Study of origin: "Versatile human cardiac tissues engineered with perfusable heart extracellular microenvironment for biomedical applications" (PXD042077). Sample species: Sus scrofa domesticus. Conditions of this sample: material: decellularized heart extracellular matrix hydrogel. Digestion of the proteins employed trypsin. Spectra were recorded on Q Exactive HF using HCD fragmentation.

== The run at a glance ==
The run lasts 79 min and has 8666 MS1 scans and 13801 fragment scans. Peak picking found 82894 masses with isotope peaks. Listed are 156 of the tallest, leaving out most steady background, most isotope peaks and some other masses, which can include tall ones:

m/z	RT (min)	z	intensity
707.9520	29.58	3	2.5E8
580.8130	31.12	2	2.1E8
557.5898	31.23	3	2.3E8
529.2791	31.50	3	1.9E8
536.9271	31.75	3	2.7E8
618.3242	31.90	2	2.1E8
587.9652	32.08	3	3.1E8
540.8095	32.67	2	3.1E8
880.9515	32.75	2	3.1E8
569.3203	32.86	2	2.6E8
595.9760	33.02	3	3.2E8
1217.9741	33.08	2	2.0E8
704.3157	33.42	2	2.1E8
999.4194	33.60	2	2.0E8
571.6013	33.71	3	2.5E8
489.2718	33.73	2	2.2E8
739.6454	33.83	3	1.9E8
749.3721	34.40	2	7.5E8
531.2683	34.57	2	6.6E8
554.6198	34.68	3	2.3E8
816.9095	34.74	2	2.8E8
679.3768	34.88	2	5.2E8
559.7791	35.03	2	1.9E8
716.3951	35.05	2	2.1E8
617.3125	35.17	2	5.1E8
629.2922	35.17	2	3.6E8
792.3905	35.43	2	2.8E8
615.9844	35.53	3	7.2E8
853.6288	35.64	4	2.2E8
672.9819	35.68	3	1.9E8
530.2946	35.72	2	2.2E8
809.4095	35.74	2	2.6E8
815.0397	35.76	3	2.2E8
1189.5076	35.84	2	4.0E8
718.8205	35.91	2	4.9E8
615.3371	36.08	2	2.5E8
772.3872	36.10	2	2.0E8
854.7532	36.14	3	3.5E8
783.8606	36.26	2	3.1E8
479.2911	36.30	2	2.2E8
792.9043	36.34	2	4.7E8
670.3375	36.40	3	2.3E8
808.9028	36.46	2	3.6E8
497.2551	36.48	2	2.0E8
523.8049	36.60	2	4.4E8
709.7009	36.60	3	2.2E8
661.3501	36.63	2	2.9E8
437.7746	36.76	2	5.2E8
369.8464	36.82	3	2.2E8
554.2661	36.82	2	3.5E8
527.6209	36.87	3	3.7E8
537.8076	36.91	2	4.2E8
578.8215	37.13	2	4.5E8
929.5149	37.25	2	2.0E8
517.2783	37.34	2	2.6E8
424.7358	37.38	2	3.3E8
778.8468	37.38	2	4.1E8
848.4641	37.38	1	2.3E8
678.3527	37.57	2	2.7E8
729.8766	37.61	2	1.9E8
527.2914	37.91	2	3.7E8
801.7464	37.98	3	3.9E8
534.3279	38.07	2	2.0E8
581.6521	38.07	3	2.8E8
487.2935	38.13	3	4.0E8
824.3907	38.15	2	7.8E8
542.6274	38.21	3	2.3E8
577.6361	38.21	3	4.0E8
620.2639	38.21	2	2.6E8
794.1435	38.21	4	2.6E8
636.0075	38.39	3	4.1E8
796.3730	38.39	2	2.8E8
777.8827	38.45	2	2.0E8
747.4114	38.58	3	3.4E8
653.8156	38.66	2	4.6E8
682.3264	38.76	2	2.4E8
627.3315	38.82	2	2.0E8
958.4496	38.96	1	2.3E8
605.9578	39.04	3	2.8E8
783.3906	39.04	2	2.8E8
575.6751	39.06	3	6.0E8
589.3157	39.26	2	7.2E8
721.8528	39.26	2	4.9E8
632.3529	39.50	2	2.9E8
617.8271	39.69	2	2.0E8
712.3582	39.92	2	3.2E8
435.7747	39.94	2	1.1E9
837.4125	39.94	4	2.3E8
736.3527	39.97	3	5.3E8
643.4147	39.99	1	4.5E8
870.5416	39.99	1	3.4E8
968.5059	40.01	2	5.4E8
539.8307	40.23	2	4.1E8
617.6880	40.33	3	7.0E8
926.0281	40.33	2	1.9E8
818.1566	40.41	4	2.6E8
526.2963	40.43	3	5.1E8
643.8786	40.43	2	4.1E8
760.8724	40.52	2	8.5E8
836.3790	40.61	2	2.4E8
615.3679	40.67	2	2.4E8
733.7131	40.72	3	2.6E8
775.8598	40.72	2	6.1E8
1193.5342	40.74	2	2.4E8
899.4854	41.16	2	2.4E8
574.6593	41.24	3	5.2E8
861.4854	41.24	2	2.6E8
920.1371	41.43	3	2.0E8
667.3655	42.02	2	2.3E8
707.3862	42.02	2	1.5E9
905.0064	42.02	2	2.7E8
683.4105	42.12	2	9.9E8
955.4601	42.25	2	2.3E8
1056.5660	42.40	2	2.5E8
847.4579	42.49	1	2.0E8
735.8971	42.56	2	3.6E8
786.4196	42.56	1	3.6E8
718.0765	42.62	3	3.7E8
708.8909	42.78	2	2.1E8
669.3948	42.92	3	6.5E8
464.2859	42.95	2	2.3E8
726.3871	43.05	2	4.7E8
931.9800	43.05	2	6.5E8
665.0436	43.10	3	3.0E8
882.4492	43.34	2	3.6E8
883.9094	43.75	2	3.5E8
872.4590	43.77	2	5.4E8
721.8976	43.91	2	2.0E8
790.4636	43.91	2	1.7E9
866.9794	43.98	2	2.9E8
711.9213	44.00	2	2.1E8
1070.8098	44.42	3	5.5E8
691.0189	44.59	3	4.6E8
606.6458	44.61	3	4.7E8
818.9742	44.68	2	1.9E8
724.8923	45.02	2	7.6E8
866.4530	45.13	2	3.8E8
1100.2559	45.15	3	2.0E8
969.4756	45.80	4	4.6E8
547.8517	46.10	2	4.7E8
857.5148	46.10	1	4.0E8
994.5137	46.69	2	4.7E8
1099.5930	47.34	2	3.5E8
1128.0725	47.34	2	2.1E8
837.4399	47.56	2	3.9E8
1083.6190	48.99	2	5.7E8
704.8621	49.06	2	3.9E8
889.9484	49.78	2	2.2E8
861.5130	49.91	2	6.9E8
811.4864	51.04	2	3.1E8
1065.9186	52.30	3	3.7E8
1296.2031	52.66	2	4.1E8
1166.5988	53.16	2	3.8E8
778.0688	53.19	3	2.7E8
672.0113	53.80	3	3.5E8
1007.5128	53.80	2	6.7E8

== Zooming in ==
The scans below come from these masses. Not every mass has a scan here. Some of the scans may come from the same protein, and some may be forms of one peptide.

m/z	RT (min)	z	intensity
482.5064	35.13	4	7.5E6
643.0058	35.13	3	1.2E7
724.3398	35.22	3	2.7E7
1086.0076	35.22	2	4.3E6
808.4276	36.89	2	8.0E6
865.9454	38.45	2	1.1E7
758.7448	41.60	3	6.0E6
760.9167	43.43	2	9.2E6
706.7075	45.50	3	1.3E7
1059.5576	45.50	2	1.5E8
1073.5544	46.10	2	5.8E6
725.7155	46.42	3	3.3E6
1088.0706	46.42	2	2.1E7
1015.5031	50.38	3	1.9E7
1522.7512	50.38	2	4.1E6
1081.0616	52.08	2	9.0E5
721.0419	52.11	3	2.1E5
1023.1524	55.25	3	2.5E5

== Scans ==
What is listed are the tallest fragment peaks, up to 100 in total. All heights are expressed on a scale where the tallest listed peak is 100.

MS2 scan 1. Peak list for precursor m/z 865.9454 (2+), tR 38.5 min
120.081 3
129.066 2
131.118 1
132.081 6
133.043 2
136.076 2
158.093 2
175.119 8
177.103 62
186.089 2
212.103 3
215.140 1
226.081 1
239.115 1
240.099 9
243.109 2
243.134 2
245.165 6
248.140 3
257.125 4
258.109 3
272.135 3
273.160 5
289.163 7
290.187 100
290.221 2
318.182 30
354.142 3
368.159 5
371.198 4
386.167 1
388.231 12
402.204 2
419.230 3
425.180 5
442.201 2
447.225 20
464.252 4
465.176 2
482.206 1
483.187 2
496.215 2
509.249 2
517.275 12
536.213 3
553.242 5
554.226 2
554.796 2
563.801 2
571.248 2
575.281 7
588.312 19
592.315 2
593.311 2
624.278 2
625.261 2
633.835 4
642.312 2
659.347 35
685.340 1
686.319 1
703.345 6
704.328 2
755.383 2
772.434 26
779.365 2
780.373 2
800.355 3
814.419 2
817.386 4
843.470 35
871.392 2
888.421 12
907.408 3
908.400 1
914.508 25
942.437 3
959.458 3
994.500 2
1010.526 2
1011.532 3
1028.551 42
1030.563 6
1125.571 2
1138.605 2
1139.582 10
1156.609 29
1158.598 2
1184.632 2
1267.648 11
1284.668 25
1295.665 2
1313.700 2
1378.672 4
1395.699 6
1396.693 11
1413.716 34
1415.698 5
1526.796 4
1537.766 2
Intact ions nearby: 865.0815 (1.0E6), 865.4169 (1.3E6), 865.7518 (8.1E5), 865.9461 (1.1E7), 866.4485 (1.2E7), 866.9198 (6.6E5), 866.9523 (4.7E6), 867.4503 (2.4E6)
Matched peaks: {"y1 +R": 175.119, "y2 +N": 289.163, "y3 +V": 388.231, "y4 +E": 517.275, "y5 +A": 588.312, "y6 +A": 659.347, "y7 +L": 772.434, "y8 +A": 843.470, "y9 +A": 914.508, "y10 +N": 1028.551, "y11 +Q": 1156.609, "y12 +Q": 1284.668, "y13 +E": 1413.716, "y14 +L": 1526.796, "b2 +(cam)-FL": 318.182, "b3 +E": 447.225, "b4 +Q": 575.281, "b5 +Q": 703.345, "b6 +N": 817.386, "b7 +A": 888.421, "b8 +A": 959.458, "y1-NH3": 158.093, "y2-NH3": 272.135, "y10-NH3": 1011.532, "y11-H2O": 1138.605, "y11-NH3": 1139.582, "y12-NH3": 1267.648, "y12-H2O^2+": 633.835, "y13-H2O": 1395.699, "y13-NH3": 1396.693, "y14-NH3^2+": 755.383, "b5-NH3": 686.319, "b6-NH3": 800.355, "b7-NH3": 871.392, "b8-NH3": 942.437, "b10-H2O": 1125.571, "a1": 177.103, "a2": 290.187, "a3": 419.230, "internal-NA": 186.089, "internal-LE-CO": 215.140, "internal-EQ-H2O": 240.099, "internal-QN": 243.109, "internal-LE": 243.134, "internal-QQ": 257.125, "internal-EQ": 258.109, "internal-EQQ-H2O": 368.159, "internal-EQQ": 386.167, "imm(F)": 120.081}
Proposed peptide: (cam)-FLEQQNAALAAEVNR
Confidence: 55%
Alternative assignments: another sequence or form (45%)
Protein: Desmin (DES, P02540), if the peptide is right

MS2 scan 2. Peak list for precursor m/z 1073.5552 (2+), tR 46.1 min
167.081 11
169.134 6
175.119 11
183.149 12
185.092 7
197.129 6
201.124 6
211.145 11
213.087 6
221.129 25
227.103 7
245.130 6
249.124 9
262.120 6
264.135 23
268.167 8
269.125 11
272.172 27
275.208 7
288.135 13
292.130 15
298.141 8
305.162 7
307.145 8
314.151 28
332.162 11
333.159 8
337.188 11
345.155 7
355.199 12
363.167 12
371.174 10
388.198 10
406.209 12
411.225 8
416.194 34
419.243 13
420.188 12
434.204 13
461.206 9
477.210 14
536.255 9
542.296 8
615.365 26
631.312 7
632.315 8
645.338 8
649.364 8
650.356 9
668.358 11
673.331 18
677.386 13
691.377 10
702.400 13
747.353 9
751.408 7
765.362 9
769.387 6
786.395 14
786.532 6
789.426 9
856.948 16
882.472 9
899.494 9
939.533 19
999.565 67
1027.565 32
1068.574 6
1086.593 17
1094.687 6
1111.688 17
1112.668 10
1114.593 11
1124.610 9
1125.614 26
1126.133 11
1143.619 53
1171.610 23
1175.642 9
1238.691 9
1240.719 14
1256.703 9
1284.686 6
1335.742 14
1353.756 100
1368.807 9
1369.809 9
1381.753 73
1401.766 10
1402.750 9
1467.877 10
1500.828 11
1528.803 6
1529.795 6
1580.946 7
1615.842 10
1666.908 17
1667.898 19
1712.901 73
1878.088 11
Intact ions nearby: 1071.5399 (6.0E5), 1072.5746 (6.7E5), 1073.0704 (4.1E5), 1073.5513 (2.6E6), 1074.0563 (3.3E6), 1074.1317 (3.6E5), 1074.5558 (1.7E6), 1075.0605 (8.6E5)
Matched peaks: {"y1 +R": 175.119, "y2 +P": 272.172, "y3 +F": 419.243, "y5 +PV": 615.365, "y6 +S": 702.400, "y7 +S": 789.426, "y9 +PL": 999.565, "y10 +S": 1086.593, "y11 +G": 1143.619, "y12 +L": 1256.703, "y13 +P": 1353.756, "y13^2+": 677.386, "y14 +F": 1500.828, "y15 +S(fo)": 1615.842, "y16 +P": 1712.901, "y16^2+": 856.948, "b2 +TF": 249.124, "b4 +GG": 363.167, "b5 +A": 434.204, "y10-H2O": 1068.574, "y11-H2O": 1125.614, "y12-H2O": 1238.691, "y13-H2O": 1335.742, "b3-H2O": 288.135, "b4-H2O": 345.155, "b5-H2O": 416.194, "a2": 221.129, "a5": 406.209, "internal-SP-H2O": 167.081, "internal-PV-CO": 169.134, "internal-PL-CO": 183.149, "internal-SP": 185.092, "internal-PV": 197.129, "internal-LS": 201.124, "internal-PL": 211.145, "internal-PS(fo)": 213.087, "internal-FP": 245.130, "internal-FGG": 262.120, "internal-PLG": 268.167, "internal-FGGA": 333.159, "internal-PLGS": 355.199}
Proposed peptide: TFGGAPS(fo)FPLGSPLSSPVFPR
Confidence: 55%
Alternative assignments: TFGGAPSFPLGS(fo)PLSSPVFPR (15%); another sequence or form (30%)
Protein: Desmin (DES, P02540), if the peptide is right

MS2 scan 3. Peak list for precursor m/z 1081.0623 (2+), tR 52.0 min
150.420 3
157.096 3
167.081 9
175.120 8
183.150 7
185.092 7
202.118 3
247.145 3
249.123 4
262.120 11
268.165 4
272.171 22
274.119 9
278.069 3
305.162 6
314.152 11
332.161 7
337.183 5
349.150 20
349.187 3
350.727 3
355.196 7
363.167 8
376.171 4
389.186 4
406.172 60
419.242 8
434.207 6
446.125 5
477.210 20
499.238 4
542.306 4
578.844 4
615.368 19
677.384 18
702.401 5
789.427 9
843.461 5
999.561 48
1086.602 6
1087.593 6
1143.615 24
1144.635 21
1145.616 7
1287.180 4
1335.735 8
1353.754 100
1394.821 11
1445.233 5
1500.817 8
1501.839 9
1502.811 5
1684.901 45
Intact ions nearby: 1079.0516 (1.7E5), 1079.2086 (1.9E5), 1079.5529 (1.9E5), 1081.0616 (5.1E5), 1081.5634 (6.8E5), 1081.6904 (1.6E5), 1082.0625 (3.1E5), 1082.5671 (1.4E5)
Matched peaks: {"y1 +R": 175.120, "y2 +P": 272.171, "y3 +F": 419.242, "y5 +PV": 615.368, "y6 +S": 702.401, "y7 +S": 789.427, "y9 +PL": 999.561, "y10 +S": 1086.602, "y11 +G": 1143.615, "y13 +PL": 1353.754, "y13^2+": 677.384, "y14 +F": 1500.817, "y16 +PS": 1684.901, "b3 +(carb)-TFG": 349.150, "b4 +G": 406.172, "b5 +A": 477.210, "y13-H2O": 1335.735, "b2-H2O": 274.119, "internal-PS-CO": 157.096, "internal-PS-H2O": 167.081, "internal-PS": 185.092, "internal-VF": 247.145, "internal-FGG": 262.120, "internal-PLG": 268.165, "internal-PSF-H2O": 314.152, "internal-PSF": 332.161, "internal-PLGS": 355.196}
Proposed peptide: (carb)-TFGGAPSFPLGSPLSSPVFPR
Confidence: 90%
Protein: Desmin (DES, P02540)

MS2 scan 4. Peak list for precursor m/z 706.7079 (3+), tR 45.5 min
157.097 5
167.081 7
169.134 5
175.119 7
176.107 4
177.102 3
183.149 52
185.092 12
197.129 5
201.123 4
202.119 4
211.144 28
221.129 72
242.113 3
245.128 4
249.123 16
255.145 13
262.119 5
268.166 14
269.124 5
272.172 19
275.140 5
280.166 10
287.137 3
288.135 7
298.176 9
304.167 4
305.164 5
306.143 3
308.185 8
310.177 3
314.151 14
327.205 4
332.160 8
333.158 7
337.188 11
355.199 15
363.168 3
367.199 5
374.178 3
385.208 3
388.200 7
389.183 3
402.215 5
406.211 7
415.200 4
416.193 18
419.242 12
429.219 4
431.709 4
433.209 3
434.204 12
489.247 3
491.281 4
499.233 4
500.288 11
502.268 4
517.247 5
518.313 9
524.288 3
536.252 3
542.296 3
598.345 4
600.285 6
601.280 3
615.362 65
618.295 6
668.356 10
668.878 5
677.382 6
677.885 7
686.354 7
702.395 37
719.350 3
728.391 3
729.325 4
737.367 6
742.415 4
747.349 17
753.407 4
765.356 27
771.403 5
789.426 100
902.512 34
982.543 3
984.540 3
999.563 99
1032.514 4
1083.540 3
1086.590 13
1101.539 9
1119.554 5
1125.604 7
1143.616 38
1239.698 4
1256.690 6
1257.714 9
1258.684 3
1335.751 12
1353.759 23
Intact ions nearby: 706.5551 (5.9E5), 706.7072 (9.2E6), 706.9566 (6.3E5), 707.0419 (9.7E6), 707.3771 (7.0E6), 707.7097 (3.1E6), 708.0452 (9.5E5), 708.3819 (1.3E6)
Relative to scan 3, the neutral mass is about 43.01 Da lighter. The peaks in common include that scan's y5, y6, y7, y9, y10, y11, y13 and y13^2+. Shifted by that mass: scan 3's b3 to 306.143, b4 to 363.168, b5 to 434.204.
Matched peaks: {"y1 +R": 175.119, "y2 +P": 272.172, "y3 +F": 419.242, "y4 +V": 518.313, "y5 +P": 615.362, "y5^2+": 308.185, "y6 +S": 702.395, "y7 +S": 789.426, "y8 +L": 902.512, "y9 +P": 999.563, "y9^2+": 500.288, "y10 +S": 1086.590, "y11 +G": 1143.616, "y12 +L": 1256.690, "y13 +P": 1353.759, "y13^2+": 677.382, "b2 +TF": 249.123, "b3 +G": 306.143, "b4 +G": 363.168, "b5 +A": 434.204, "b7 +PS": 618.295, "b8 +F": 765.356, "b11 +PLG": 1032.514, "b12 +S": 1119.554, "y2-NH3": 255.145, "y3-NH3": 402.215, "y9-NH3": 982.543, "y9-H2O^2+": 491.281, "y11-H2O": 1125.604, "y13-H2O": 1335.751, "b3-H2O": 288.135, "b5-H2O": 416.193, "b7-H2O": 600.285, "b8-H2O": 747.349, "b12-H2O": 1101.539, "a2": 221.129, "a5": 406.211, "a8": 737.367, "internal-PS-CO": 157.097, "internal-PS-H2O": 167.081, "internal-PV-CO": 169.134, "internal-PL-CO": 183.149, "internal-PS": 185.092, "internal-PV": 197.129, "internal-LS": 201.123, "internal-PL": 211.144, "internal-GSP": 242.113, "internal-FP": 245.128, "internal-FGG": 262.119, "internal-PLG": 268.166, "internal-SPL-H2O": 280.166, "internal-SPL": 298.176, "internal-PSF-H2O": 314.151, "internal-PSF": 332.160, "internal-FGGA": 333.158, "internal-PLGS": 355.199, "internal-SPLS": 385.208, "internal-PSFPL": 542.296, "y13^2+ iso1": 677.885}
Proposed peptide: TFGGAPSFPLGSPLSSPVFPR
Confidence: 99%
Protein: Desmin (DES, P02540)

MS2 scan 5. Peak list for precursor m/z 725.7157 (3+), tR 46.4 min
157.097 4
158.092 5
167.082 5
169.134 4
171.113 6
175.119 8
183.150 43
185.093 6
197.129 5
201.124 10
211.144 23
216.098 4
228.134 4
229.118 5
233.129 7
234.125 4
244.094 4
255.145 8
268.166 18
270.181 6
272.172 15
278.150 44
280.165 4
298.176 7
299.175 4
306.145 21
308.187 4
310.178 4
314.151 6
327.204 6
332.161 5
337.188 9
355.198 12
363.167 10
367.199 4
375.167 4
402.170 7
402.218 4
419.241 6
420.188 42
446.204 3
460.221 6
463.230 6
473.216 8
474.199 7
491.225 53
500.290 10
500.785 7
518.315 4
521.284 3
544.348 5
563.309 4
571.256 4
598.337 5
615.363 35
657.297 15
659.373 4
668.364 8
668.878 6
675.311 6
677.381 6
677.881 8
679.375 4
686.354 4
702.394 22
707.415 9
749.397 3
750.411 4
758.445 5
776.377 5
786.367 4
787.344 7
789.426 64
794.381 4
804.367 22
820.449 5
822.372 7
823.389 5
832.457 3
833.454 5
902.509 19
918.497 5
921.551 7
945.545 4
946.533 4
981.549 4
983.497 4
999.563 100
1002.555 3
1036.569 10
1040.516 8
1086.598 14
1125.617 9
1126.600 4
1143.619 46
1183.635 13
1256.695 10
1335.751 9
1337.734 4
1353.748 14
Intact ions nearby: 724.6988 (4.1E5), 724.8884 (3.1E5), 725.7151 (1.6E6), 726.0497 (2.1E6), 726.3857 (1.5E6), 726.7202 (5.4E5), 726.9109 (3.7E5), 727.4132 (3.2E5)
Relative to scan 4, this peptide measures about 57.02 Da heavier. Shared peaks include scan 4's y8, y9, y9^2+, y10, y11, y12, y13 and y13^2+. Moved by the same mass: scan 4's b2 to 306.145, b3 to 363.167, b4 to 420.188, b5 to 491.225, b7 to 675.311.
Matched peaks: {"y1 +R": 175.119, "y2 +P": 272.172, "y3 +F": 419.241, "y5 +PV": 615.363, "y5^2+": 308.187, "y6 +S": 702.394, "y7 +S": 789.426, "y8 +L": 902.509, "y9 +P": 999.563, "y9^2+": 500.290, "y10 +S": 1086.598, "y11 +G": 1143.619, "y12 +L": 1256.695, "y13 +P": 1353.748, "y13^2+": 677.381, "b2 +(cam)-TF": 306.145, "b3 +G": 363.167, "b4 +G": 420.188, "b5 +A": 491.225, "b7 +PS": 675.311, "b8 +F": 822.372, "y1-NH3": 158.092, "y2-NH3": 255.145, "y3-NH3": 402.218, "y5-NH3": 598.337, "y9-H2O": 981.549, "y11-H2O": 1125.617, "y11-NH3": 1126.600, "y11-H2O^2+": 563.309, "y13-H2O": 1335.751, "b5-H2O": 473.216, "b7-H2O": 657.297, "b8-H2O": 804.367, "a2": 278.150, "a5": 463.230, "a8": 794.381, "internal-PS-CO": 157.097, "internal-PS-H2O": 167.082, "internal-PV-CO": 169.134, "internal-LG": 171.113, "internal-PL-CO": 183.150, "internal-PS": 185.093, "internal-PV": 197.129, "internal-LS": 201.124, "internal-PL": 211.144, "internal-PLG": 268.166, "internal-SPL-H2O": 280.165, "internal-SPL": 298.176, "internal-PSF-H2O": 314.151, "internal-PSF": 332.161, "internal-PLGS": 355.198, "y13^2+ iso1": 677.881}
Proposed peptide: (cam)-TFGGAPSFPLGSPLSSPVFPR
Confidence: 65%
Alternative assignments: another sequence or form (35%)
Protein: Desmin (DES, P02540), if the peptide is right

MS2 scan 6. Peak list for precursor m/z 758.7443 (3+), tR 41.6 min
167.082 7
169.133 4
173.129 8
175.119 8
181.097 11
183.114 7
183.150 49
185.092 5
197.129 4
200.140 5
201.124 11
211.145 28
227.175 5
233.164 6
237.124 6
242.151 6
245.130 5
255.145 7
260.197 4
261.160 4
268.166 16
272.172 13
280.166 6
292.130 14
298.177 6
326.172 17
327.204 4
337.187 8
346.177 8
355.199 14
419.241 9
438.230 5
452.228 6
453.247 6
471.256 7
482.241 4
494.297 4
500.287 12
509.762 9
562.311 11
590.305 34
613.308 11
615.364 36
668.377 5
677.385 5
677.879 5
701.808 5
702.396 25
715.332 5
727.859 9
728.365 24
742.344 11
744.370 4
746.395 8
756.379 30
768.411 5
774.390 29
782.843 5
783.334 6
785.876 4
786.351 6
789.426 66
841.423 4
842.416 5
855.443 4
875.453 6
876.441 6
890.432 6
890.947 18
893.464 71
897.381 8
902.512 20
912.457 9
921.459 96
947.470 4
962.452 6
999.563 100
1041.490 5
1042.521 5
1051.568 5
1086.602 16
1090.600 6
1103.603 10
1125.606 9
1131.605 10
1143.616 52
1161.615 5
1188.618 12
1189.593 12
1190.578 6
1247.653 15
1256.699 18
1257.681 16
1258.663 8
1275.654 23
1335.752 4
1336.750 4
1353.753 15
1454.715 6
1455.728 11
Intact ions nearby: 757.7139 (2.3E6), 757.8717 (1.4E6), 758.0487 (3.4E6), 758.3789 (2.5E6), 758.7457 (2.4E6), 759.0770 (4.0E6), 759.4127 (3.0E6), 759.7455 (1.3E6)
Relative to scan 4, the neutral mass is about 156.11 Da heavier. Shared peaks include scan 4's y8, y9, y9^2+, y10, y11, y12, y13 and y13^2+. Moved by the same mass: that scan's b5 to 590.305 (b6 here), b7 to 774.390 (b8 here), b8 to 921.459 (b9 here), b11 to 1188.618 (b12 here), b12 to 1275.654 (b13 here).
Matched peaks: {"y1 +R": 175.119, "y2 +P": 272.172, "y3 +F": 419.241, "y5 +PV": 615.364, "y6 +S": 702.396, "y7 +S": 789.426, "y8 +L": 902.512, "y9 +P": 999.563, "y9^2+": 500.287, "y10 +S": 1086.602, "y11 +G": 1143.616, "y12 +L": 1256.699, "y13 +P": 1353.753, "y13^2+": 677.385, "b6": 590.305, "b8 +PS": 774.390, "b9 +F": 921.459, "b10^2+ +P": 509.762, "b11 +L": 1131.605, "b12 +G": 1188.618, "b13 +S": 1275.654, "y2-NH3": 255.145, "y11-H2O": 1125.606, "y13-H2O": 1335.752, "y13-H2O^2+": 668.377, "b8-H2O": 756.379, "b9-H2O^2+": 452.228, "a6": 562.311, "a8": 746.395, "a9": 893.464, "a11": 1103.603, "a13": 1247.653, "internal-PS-H2O": 167.082, "internal-PV-CO": 169.133, "internal-LS-CO": 173.129, "internal-LS-H2O": 183.114, "internal-PL-CO": 183.150, "internal-PS": 185.092, "internal-PV": 197.129, "internal-LS": 201.124, "internal-PL": 211.145, "internal-FP": 245.130, "internal-PLG": 268.166, "internal-SPL-H2O": 280.166, "internal-SPL": 298.177, "internal-PLGS": 355.199, "y13-H2O iso1": 1336.750}
Proposed peptide: RTFGGAPSFPLGSPLSSPVFPR
Confidence: 99%
Protein: Desmin (DES, P02540)

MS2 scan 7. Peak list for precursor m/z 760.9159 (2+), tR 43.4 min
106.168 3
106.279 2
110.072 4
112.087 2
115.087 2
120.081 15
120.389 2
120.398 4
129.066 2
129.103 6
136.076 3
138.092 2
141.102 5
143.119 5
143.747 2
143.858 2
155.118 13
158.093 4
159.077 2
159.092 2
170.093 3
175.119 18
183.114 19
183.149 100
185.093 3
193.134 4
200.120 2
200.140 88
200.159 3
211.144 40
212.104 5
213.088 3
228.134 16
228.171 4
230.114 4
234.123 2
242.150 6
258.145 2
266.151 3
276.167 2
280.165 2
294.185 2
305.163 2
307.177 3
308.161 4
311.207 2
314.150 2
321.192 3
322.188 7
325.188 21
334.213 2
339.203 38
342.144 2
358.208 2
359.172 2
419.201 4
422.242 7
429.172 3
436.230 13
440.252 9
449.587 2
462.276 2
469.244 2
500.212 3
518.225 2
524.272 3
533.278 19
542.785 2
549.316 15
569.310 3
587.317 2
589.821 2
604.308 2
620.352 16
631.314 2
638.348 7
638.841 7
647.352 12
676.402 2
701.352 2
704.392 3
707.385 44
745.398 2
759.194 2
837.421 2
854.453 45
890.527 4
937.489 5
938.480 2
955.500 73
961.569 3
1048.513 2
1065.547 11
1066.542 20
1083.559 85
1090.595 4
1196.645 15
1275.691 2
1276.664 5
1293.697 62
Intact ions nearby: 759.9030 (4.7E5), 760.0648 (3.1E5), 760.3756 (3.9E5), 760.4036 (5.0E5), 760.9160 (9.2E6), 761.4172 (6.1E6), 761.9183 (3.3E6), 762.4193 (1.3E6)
Matched peaks: {"y1 +R": 175.119, "y2 +F": 322.188, "y3 +N": 436.230, "y4 +L": 549.316, "y5 +A": 620.352, "y6 +S": 707.385, "y7 +F": 854.453, "y8 +T": 955.500, "y9 +Q": 1083.559, "y10 +I": 1196.645, "y11 +P": 1293.697, "y11^2+": 647.352, "b2 +NL": 228.134, "b3 +P": 325.188, "y1-NH3": 158.093, "y2-NH3": 305.163, "y3-NH3": 419.201, "y7-NH3": 837.421, "y8-H2O": 937.489, "y8-NH3": 938.480, "y8-H2O^2+": 469.244, "y9-H2O": 1065.547, "y9-NH3": 1066.542, "y9-H2O^2+": 533.278, "y10-H2O^2+": 589.821, "y11-H2O": 1275.691, "y11-NH3": 1276.664, "y11-H2O^2+": 638.348, "y11-NH3^2+": 638.841, "b3-H2O": 307.177, "b3-NH3": 308.161, "a2": 200.140, "internal-SA": 159.077, "internal-LP-CO": 183.149, "internal-LP": 211.144, "internal-QT-H2O": 212.104, "internal-QT": 230.114, "internal-IQ": 242.150, "internal-PIQ": 339.203, "internal-PIQT": 440.252, "internal-PIQTF": 587.317, "imm(R-NH3)": 112.087, "imm(F)": 120.081}
Proposed peptide: NLPIQTFSALNFR
Confidence: 99%
Protein: Desmin (DES, P02540)

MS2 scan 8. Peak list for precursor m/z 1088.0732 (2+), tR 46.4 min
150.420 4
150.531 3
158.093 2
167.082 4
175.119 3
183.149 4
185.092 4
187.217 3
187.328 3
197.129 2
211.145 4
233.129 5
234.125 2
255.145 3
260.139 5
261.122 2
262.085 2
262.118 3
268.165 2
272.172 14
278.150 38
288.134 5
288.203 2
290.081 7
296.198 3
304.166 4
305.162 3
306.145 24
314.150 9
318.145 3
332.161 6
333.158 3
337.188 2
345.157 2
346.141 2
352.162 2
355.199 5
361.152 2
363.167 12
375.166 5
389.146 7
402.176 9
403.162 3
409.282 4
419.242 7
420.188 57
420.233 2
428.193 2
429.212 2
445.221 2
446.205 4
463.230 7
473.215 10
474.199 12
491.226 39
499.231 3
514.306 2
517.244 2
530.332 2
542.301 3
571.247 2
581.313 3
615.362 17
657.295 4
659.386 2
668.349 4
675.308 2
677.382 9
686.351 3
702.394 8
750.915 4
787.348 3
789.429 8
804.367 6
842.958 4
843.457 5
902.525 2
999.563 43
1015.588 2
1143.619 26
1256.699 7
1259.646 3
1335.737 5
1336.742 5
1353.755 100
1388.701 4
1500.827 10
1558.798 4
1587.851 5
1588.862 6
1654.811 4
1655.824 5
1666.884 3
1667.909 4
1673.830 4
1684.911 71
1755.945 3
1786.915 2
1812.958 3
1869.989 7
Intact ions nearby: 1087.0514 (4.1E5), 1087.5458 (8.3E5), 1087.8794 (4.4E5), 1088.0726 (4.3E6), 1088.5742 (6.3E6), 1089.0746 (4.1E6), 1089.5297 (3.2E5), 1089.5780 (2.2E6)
Compared with scan 4, this peptide measures about 57.03 Da heavier. The peaks in common include scan 4's y5, y6, y7, y9, y11, y12, y13 and y13^2+. Moved by the same mass: that scan's b2 to 306.145, b3 to 363.167, b4 to 420.188, b5 to 491.226.
Matched peaks: {"y1 +R": 175.119, "y2 +P": 272.172, "y3 +F": 419.242, "y5 +PV": 615.362, "y6 +S": 702.394, "y7 +S": 789.429, "y9 +PL": 999.563, "y11 +GS": 1143.619, "y12 +L": 1256.699, "y13 +P": 1353.755, "y13^2+": 677.382, "y14 +F": 1500.827, "y14^2+": 750.915, "y15 +S": 1587.851, "y16 +P": 1684.911, "y16^2+": 842.958, "y17 +A": 1755.945, "y18 +G": 1812.958, "y19 +G": 1869.989, "b2 +(cam)-TF": 306.145, "b3 +G": 363.167, "b4 +G": 420.188, "b5 +A": 491.226, "b7 +PS": 675.308, "y1-NH3": 158.093, "y2-NH3": 255.145, "y13-H2O": 1335.737, "y16-H2O": 1666.884, "b2-H2O": 288.134, "b3-H2O": 345.157, "b4-H2O": 402.176, "b5-H2O": 473.215, "b7-H2O": 657.295, "b8-H2O": 804.367, "a2": 278.150, "a5": 463.230, "internal-PS-H2O": 167.082, "internal-PL-CO": 183.149, "internal-PS": 185.092, "internal-PV": 197.129, "internal-PL": 211.145, "internal-FGG": 262.118, "internal-PLG": 268.165, "internal-PSF-H2O": 314.150, "internal-PSF": 332.161, "internal-FGGA": 333.158, "internal-PLGS": 355.199, "internal-PSFP": 429.212, "internal-PSFPL": 542.301, "y16^2+ iso1": 843.457, "y13-H2O iso1": 1336.742, "y15 iso1": 1588.862}
Proposed peptide: (cam)-TFGGAPSFPLGSPLSSPVFPR
Confidence: 55%
Alternative assignments: another sequence or form (45%)
Protein: Desmin (DES, P02540), if the peptide is right

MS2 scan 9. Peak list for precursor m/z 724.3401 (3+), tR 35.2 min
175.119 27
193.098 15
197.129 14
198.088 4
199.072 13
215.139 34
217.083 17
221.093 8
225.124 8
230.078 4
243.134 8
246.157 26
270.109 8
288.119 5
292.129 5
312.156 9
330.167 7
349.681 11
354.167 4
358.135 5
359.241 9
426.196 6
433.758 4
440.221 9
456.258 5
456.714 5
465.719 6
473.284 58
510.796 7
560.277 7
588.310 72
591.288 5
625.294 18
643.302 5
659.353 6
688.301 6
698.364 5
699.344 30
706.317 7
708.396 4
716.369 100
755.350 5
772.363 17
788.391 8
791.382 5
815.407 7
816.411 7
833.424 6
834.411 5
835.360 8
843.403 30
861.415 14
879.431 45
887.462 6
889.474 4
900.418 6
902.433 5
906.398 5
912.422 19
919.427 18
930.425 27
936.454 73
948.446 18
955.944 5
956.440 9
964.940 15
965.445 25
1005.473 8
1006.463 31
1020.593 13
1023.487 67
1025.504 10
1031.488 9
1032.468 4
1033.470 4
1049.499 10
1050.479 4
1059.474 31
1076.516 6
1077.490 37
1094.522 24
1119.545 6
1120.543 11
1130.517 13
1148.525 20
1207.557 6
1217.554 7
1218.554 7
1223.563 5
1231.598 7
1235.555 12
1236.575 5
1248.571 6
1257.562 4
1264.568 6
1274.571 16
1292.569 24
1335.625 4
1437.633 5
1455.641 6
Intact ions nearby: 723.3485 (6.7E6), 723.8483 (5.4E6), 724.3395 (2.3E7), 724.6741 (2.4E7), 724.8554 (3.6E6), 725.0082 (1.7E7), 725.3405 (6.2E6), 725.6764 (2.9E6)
Matched peaks: {"y1 +R": 175.119, "y2 +A": 246.157, "y3 +I": 359.241, "y4 +N": 473.284, "y5 +D": 588.310, "y6 +Q": 716.369, "y7 +Y": 879.431, "y7^2+": 440.221, "y8 +G": 936.454, "y9 +S": 1023.487, "y10 +A": 1094.522, "y11 +E": 1223.563, "y16^2+": 900.418, "y17^2+ +E": 964.940, "b2 +EL": 243.134, "b5 +EDR": 643.302, "b7 +FA": 861.415, "b8 +S": 948.446, "b9 +E": 1077.490, "b10 +A": 1148.525, "b11 +S": 1235.555, "b12 +G": 1292.569, "b13 +Y": 1455.641, "y4-NH3": 456.258, "y6-H2O": 698.364, "y6-NH3": 699.344, "y6-H2O^2+": 349.681, "y8-NH3": 919.427, "y9-H2O": 1005.473, "y9-NH3": 1006.463, "y10-H2O": 1076.516, "y17-H2O^2+": 955.944, "b2-H2O": 225.124, "b3-H2O": 354.167, "b5-H2O": 625.294, "b6-H2O": 772.363, "b7-H2O": 843.403, "b8-H2O": 930.425, "b8-H2O^2+": 465.719, "b9-H2O": 1059.474, "b10-H2O": 1130.517, "b11-H2O": 1217.554, "b12-H2O": 1274.571, "b13-H2O": 1437.633, "a2": 215.139, "a11": 1207.557, "internal-GY-CO": 193.098, "internal-SE-H2O": 199.072, "internal-SE": 217.083, "internal-GY": 221.093, "internal-DN": 230.078, "internal-ASE-H2O": 270.109, "internal-ASE": 288.119, "internal-YQ": 292.129, "internal-QDN": 358.135, "y17-H2O^2+ iso1": 956.440, "y17^2+ iso1": 965.445, "b11-H2O iso1": 1218.554}
Proposed peptide: ELEDRFASEASGYQDNIAR
Confidence: 99%
Protein: Desmin (DES, P02540)

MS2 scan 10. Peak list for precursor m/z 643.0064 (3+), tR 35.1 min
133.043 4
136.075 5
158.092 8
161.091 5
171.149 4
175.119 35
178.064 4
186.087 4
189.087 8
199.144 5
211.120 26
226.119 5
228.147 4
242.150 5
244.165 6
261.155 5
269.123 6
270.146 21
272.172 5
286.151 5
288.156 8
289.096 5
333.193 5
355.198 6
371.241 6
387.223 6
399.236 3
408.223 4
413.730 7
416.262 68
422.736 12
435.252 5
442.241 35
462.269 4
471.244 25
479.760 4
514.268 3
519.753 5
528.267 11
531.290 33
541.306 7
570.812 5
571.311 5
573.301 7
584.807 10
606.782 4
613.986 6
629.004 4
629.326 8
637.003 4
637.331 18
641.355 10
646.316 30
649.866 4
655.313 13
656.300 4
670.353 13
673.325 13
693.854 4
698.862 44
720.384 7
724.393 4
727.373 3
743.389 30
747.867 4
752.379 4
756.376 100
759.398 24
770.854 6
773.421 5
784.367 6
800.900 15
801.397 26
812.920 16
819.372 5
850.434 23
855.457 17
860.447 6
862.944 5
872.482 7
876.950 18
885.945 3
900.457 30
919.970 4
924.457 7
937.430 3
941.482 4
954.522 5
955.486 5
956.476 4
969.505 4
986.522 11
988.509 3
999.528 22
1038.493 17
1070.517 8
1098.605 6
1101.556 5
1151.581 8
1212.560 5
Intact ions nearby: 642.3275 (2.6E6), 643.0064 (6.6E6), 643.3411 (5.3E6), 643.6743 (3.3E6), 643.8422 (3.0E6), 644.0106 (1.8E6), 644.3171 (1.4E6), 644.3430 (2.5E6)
Matched peaks: {"y1 +R": 175.119, "y3 +LQ": 416.262, "y4 +D": 531.290, "y5 +D": 646.316, "y6 +L": 759.398, "y7 +L": 872.482, "y8 +N": 986.522, "y9 +D": 1101.556, "y10^2+ +R": 629.326, "y11^2+ +E": 693.854, "y12^2+ +V": 743.389, "y13^2+ +D": 800.900, "y14^2+ +V": 850.434, "b2 +AR": 228.147, "b4 +VD": 442.241, "b5 +V": 541.306, "b6 +E": 670.353, "b7^2+ +R": 413.730, "b8 +D": 941.482, "b8^2+": 471.244, "b9^2+ +N": 528.267, "b10^2+ +L": 584.807, "b11^2+ +L": 641.355, "b12^2+ +D": 698.862, "b13^2+ +D": 756.376, "b14^2+ +L": 812.920, "b15^2+ +Q": 876.950, "y1-NH3": 158.092, "y2-NH3": 286.151, "y3-NH3": 399.236, "y4-NH3": 514.268, "y7-NH3": 855.457, "y8-NH3": 969.505, "y15-NH3^2+": 919.970, "b2-NH3": 211.120, "b8-NH3": 924.457, "b9-NH3": 1038.493, "b9-NH3^2+": 519.753, "b10-NH3": 1151.581, "b13-NH3^2+": 747.867, "precursor-H2O^3+": 637.003, "precursor-NH3^3+": 637.331, "internal-LQ": 242.150, "y13^2+ iso1": 801.397}
Proposed peptide: ARVDVERDNLLDDLQR
Confidence: 99%
Protein: Desmin (DES, P02540)

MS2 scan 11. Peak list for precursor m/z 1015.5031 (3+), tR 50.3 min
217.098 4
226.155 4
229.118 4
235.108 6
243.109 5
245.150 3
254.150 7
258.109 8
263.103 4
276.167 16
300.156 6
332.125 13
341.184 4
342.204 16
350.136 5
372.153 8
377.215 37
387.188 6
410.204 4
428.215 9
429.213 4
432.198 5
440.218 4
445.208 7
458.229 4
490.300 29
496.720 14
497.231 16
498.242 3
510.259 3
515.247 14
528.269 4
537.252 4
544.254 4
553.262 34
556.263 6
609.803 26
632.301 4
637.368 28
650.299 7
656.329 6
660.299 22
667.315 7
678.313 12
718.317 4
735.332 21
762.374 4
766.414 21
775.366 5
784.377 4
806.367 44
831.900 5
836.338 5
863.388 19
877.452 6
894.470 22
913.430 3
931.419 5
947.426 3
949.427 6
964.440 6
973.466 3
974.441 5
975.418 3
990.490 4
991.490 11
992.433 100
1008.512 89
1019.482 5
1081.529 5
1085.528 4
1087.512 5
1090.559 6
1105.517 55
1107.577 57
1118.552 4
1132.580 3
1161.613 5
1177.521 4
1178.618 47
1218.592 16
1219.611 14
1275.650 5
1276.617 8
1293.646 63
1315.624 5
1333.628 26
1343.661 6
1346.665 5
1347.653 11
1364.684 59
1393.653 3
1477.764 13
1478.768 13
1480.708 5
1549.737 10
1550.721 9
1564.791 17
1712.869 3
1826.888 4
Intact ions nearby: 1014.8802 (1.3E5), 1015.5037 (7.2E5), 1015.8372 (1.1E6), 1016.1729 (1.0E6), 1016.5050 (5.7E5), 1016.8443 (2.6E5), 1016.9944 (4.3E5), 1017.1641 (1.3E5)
Matched peaks: {"y2 +TR": 276.167, "y3 +T": 377.215, "y4 +L": 490.300, "y5 +F": 637.368, "y6 +E": 766.414, "y7 +Q": 894.470, "y8 +N": 1008.512, "y9 +V": 1107.577, "y10 +A": 1178.618, "y11 +D": 1293.646, "y12 +A": 1364.684, "y13 +L": 1477.764, "y14 +S": 1564.791, "y16 +DF": 1826.888, "b2 +(cam)-VP": 254.150, "b3 +S": 341.184, "b4 +S": 428.215, "b5 +S": 515.247, "b6 +Y": 678.313, "b7 +G": 735.332, "b8 +A": 806.367, "b9 +G": 863.388, "b10 +E": 992.433, "b11 +L": 1105.517, "b12 +L": 1218.592, "b13 +D": 1333.628, "b14 +F": 1480.708, "y8-NH3": 991.490, "y9-NH3": 1090.559, "y11-NH3": 1276.617, "y12-H2O": 1346.665, "y12-NH3": 1347.653, "y25-H2O^2+": 1343.661, "b4-H2O": 410.204, "b5-H2O": 497.231, "b6-H2O": 660.299, "b11-H2O": 1087.512, "b13-H2O": 1315.624, "a2": 226.155, "a10": 964.440, "internal-FS-H2O": 217.098, "internal-LD": 229.118, "internal-FS": 235.108, "internal-NQ": 243.109, "internal-QE": 258.109, "internal-DF": 263.103, "internal-GEL": 300.156, "internal-DFS-H2O": 332.125, "internal-LLD": 342.204, "internal-DFS": 350.136, "internal-NQE": 372.153, "internal-SLAD": 387.188, "y13 iso1": 1478.768}
Proposed peptide: (cam)-VPSSSYGAGELLDFSLADAVNQEFLTTR
Confidence: 65%
Alternative assignments: another sequence or form (35%)
Protein: Desmin (DES, P02540), if the peptide is right

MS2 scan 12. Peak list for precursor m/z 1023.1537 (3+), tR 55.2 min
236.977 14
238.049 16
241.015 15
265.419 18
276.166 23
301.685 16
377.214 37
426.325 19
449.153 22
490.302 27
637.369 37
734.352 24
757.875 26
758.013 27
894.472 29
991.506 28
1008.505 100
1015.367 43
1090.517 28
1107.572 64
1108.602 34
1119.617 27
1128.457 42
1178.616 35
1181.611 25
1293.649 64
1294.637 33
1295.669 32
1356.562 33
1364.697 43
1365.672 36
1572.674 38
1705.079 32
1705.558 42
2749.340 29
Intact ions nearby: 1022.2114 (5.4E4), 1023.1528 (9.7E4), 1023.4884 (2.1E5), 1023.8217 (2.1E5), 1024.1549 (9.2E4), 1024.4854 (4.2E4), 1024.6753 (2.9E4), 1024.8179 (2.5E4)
Matched peaks: {"y2 +TR": 276.166, "y3 +T": 377.214, "y4 +L": 490.302, "y5 +F": 637.369, "y7 +QE": 894.472, "y8 +N": 1008.505, "y9 +V": 1107.572, "y10 +A": 1178.616, "y11 +D": 1293.649, "y12 +A": 1364.697, "b10": 1015.367, "b11 +L": 1128.457, "b13 +LD": 1356.562, "b15-H2O": 1572.674}
Proposed peptide: VPSSSY(ph)GAGELLDFSLADAVNQEFLTTR
Confidence: 45%
Alternative assignments: VPSS(ph)SYGAGELLDFSLADAVNQEFLTTR (15%); VPSSS(ph)YGAGELLDFSLADAVNQEFLTTR (15%); VPS(ph)SSYGAGELLDFSLADAVNQEFLTTR (10%)
Protein: Desmin (DES, P02540)

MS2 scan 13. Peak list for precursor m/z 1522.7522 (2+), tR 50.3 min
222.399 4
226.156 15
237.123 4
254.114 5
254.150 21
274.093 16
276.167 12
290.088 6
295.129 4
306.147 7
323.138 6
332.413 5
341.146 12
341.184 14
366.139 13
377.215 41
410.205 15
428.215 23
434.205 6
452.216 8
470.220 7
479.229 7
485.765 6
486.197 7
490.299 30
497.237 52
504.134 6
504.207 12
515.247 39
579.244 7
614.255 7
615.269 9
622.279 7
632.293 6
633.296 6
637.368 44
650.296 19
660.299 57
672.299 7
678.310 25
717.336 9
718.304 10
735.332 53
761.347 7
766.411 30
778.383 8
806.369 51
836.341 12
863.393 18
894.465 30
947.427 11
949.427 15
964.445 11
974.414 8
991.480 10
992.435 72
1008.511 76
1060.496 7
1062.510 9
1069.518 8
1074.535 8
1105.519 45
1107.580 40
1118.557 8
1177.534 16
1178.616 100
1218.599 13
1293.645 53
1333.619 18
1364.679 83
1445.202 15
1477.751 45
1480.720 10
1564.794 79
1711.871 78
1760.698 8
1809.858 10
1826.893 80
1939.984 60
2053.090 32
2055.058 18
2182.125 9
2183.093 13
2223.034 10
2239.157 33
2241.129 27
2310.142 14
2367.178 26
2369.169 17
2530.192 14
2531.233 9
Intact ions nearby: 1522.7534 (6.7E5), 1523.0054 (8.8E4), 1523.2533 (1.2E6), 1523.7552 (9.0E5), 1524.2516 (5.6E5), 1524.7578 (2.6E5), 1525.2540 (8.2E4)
Matched peaks: {"y2 +TR": 276.167, "y3 +T": 377.215, "y4 +L": 490.299, "y5 +F": 637.368, "y6 +E": 766.411, "y7 +Q": 894.465, "y8 +N": 1008.511, "y9 +V": 1107.580, "y10 +A": 1178.616, "y11 +D": 1293.645, "y12 +A": 1364.679, "y13 +L": 1477.751, "y14 +S": 1564.794, "y15 +F": 1711.871, "y16 +D": 1826.893, "y17 +L": 1939.984, "y19 +EL": 2182.125, "y21 +AG": 2310.142, "y22 +G": 2367.178, "b2 +(cam)-VP": 254.150, "b3 +S": 341.184, "b4 +S": 428.215, "b5 +S": 515.247, "b6 +Y": 678.310, "b7 +G": 735.332, "b8 +A": 806.369, "b9 +G": 863.393, "b10 +E": 992.435, "b11 +L": 1105.519, "b12 +L": 1218.599, "b13 +D": 1333.619, "y8-NH3": 991.480, "y16-NH3": 1809.858, "b4-H2O": 410.205, "b5-H2O": 497.237, "b6-H2O": 660.299, "b10-H2O": 974.414, "a2": 226.156, "a10": 964.445, "internal-PSSSYG": 579.244}
Proposed peptide: (cam)-VPSSSYGAGELLDFSLADAVNQEFLTTR
Confidence: 75%
Alternative assignments: another sequence or form (25%)
Protein: Desmin (DES, P02540), if the peptide is right

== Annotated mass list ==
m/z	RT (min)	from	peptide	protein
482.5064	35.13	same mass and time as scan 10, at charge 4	ARVDVERDNLLDDLQR	DES
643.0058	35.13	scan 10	ARVDVERDNLLDDLQR	DES
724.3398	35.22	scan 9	ELEDRFASEASGYQDNIAR	DES
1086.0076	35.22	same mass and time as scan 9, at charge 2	ELEDRFASEASGYQDNIAR	DES
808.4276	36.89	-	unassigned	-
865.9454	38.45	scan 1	(cam)-FLEQQNAALAAEVNR (uncertain)	DES, if the peptide is right
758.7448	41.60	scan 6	RTFGGAPSFPLGSPLSSPVFPR	DES
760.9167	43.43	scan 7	NLPIQTFSALNFR	DES
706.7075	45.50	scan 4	TFGGAPSFPLGSPLSSPVFPR	DES
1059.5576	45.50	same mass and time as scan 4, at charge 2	TFGGAPSFPLGSPLSSPVFPR	DES
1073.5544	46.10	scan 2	TFGGAPS(fo)FPLGSPLSSPVFPR (uncertain)	DES, if the peptide is right
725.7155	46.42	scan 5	(cam)-TFGGAPSFPLGSPLSSPVFPR (uncertain)	DES, if the peptide is right
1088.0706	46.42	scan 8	(cam)-TFGGAPSFPLGSPLSSPVFPR (uncertain)	DES, if the peptide is right
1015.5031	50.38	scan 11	(cam)-VPSSSYGAGELLDFSLADAVNQEFLTTR (uncertain)	DES, if the peptide is right
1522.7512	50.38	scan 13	(cam)-VPSSSYGAGELLDFSLADAVNQEFLTTR (uncertain)	DES, if the peptide is right
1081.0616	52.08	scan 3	(carb)-TFGGAPSFPLGSPLSSPVFPR	DES
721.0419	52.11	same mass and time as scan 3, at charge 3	(carb)-TFGGAPSFPLGSPLSSPVFPR	DES
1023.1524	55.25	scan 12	VPSSSY(ph)GAGELLDFSLADAVNQEFLTTR (site uncertain)	DES

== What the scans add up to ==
- Scans 3, 4, 6, 7, 9, 10 and 12: 6 peptides of Desmin (DES, P02540). These scans cover residues 16-37, 79-106, 175-190, 352-370 and 418-430 of its 471 residues. Scans 1, 2, 5, 8, 11 and 13 may belong here too.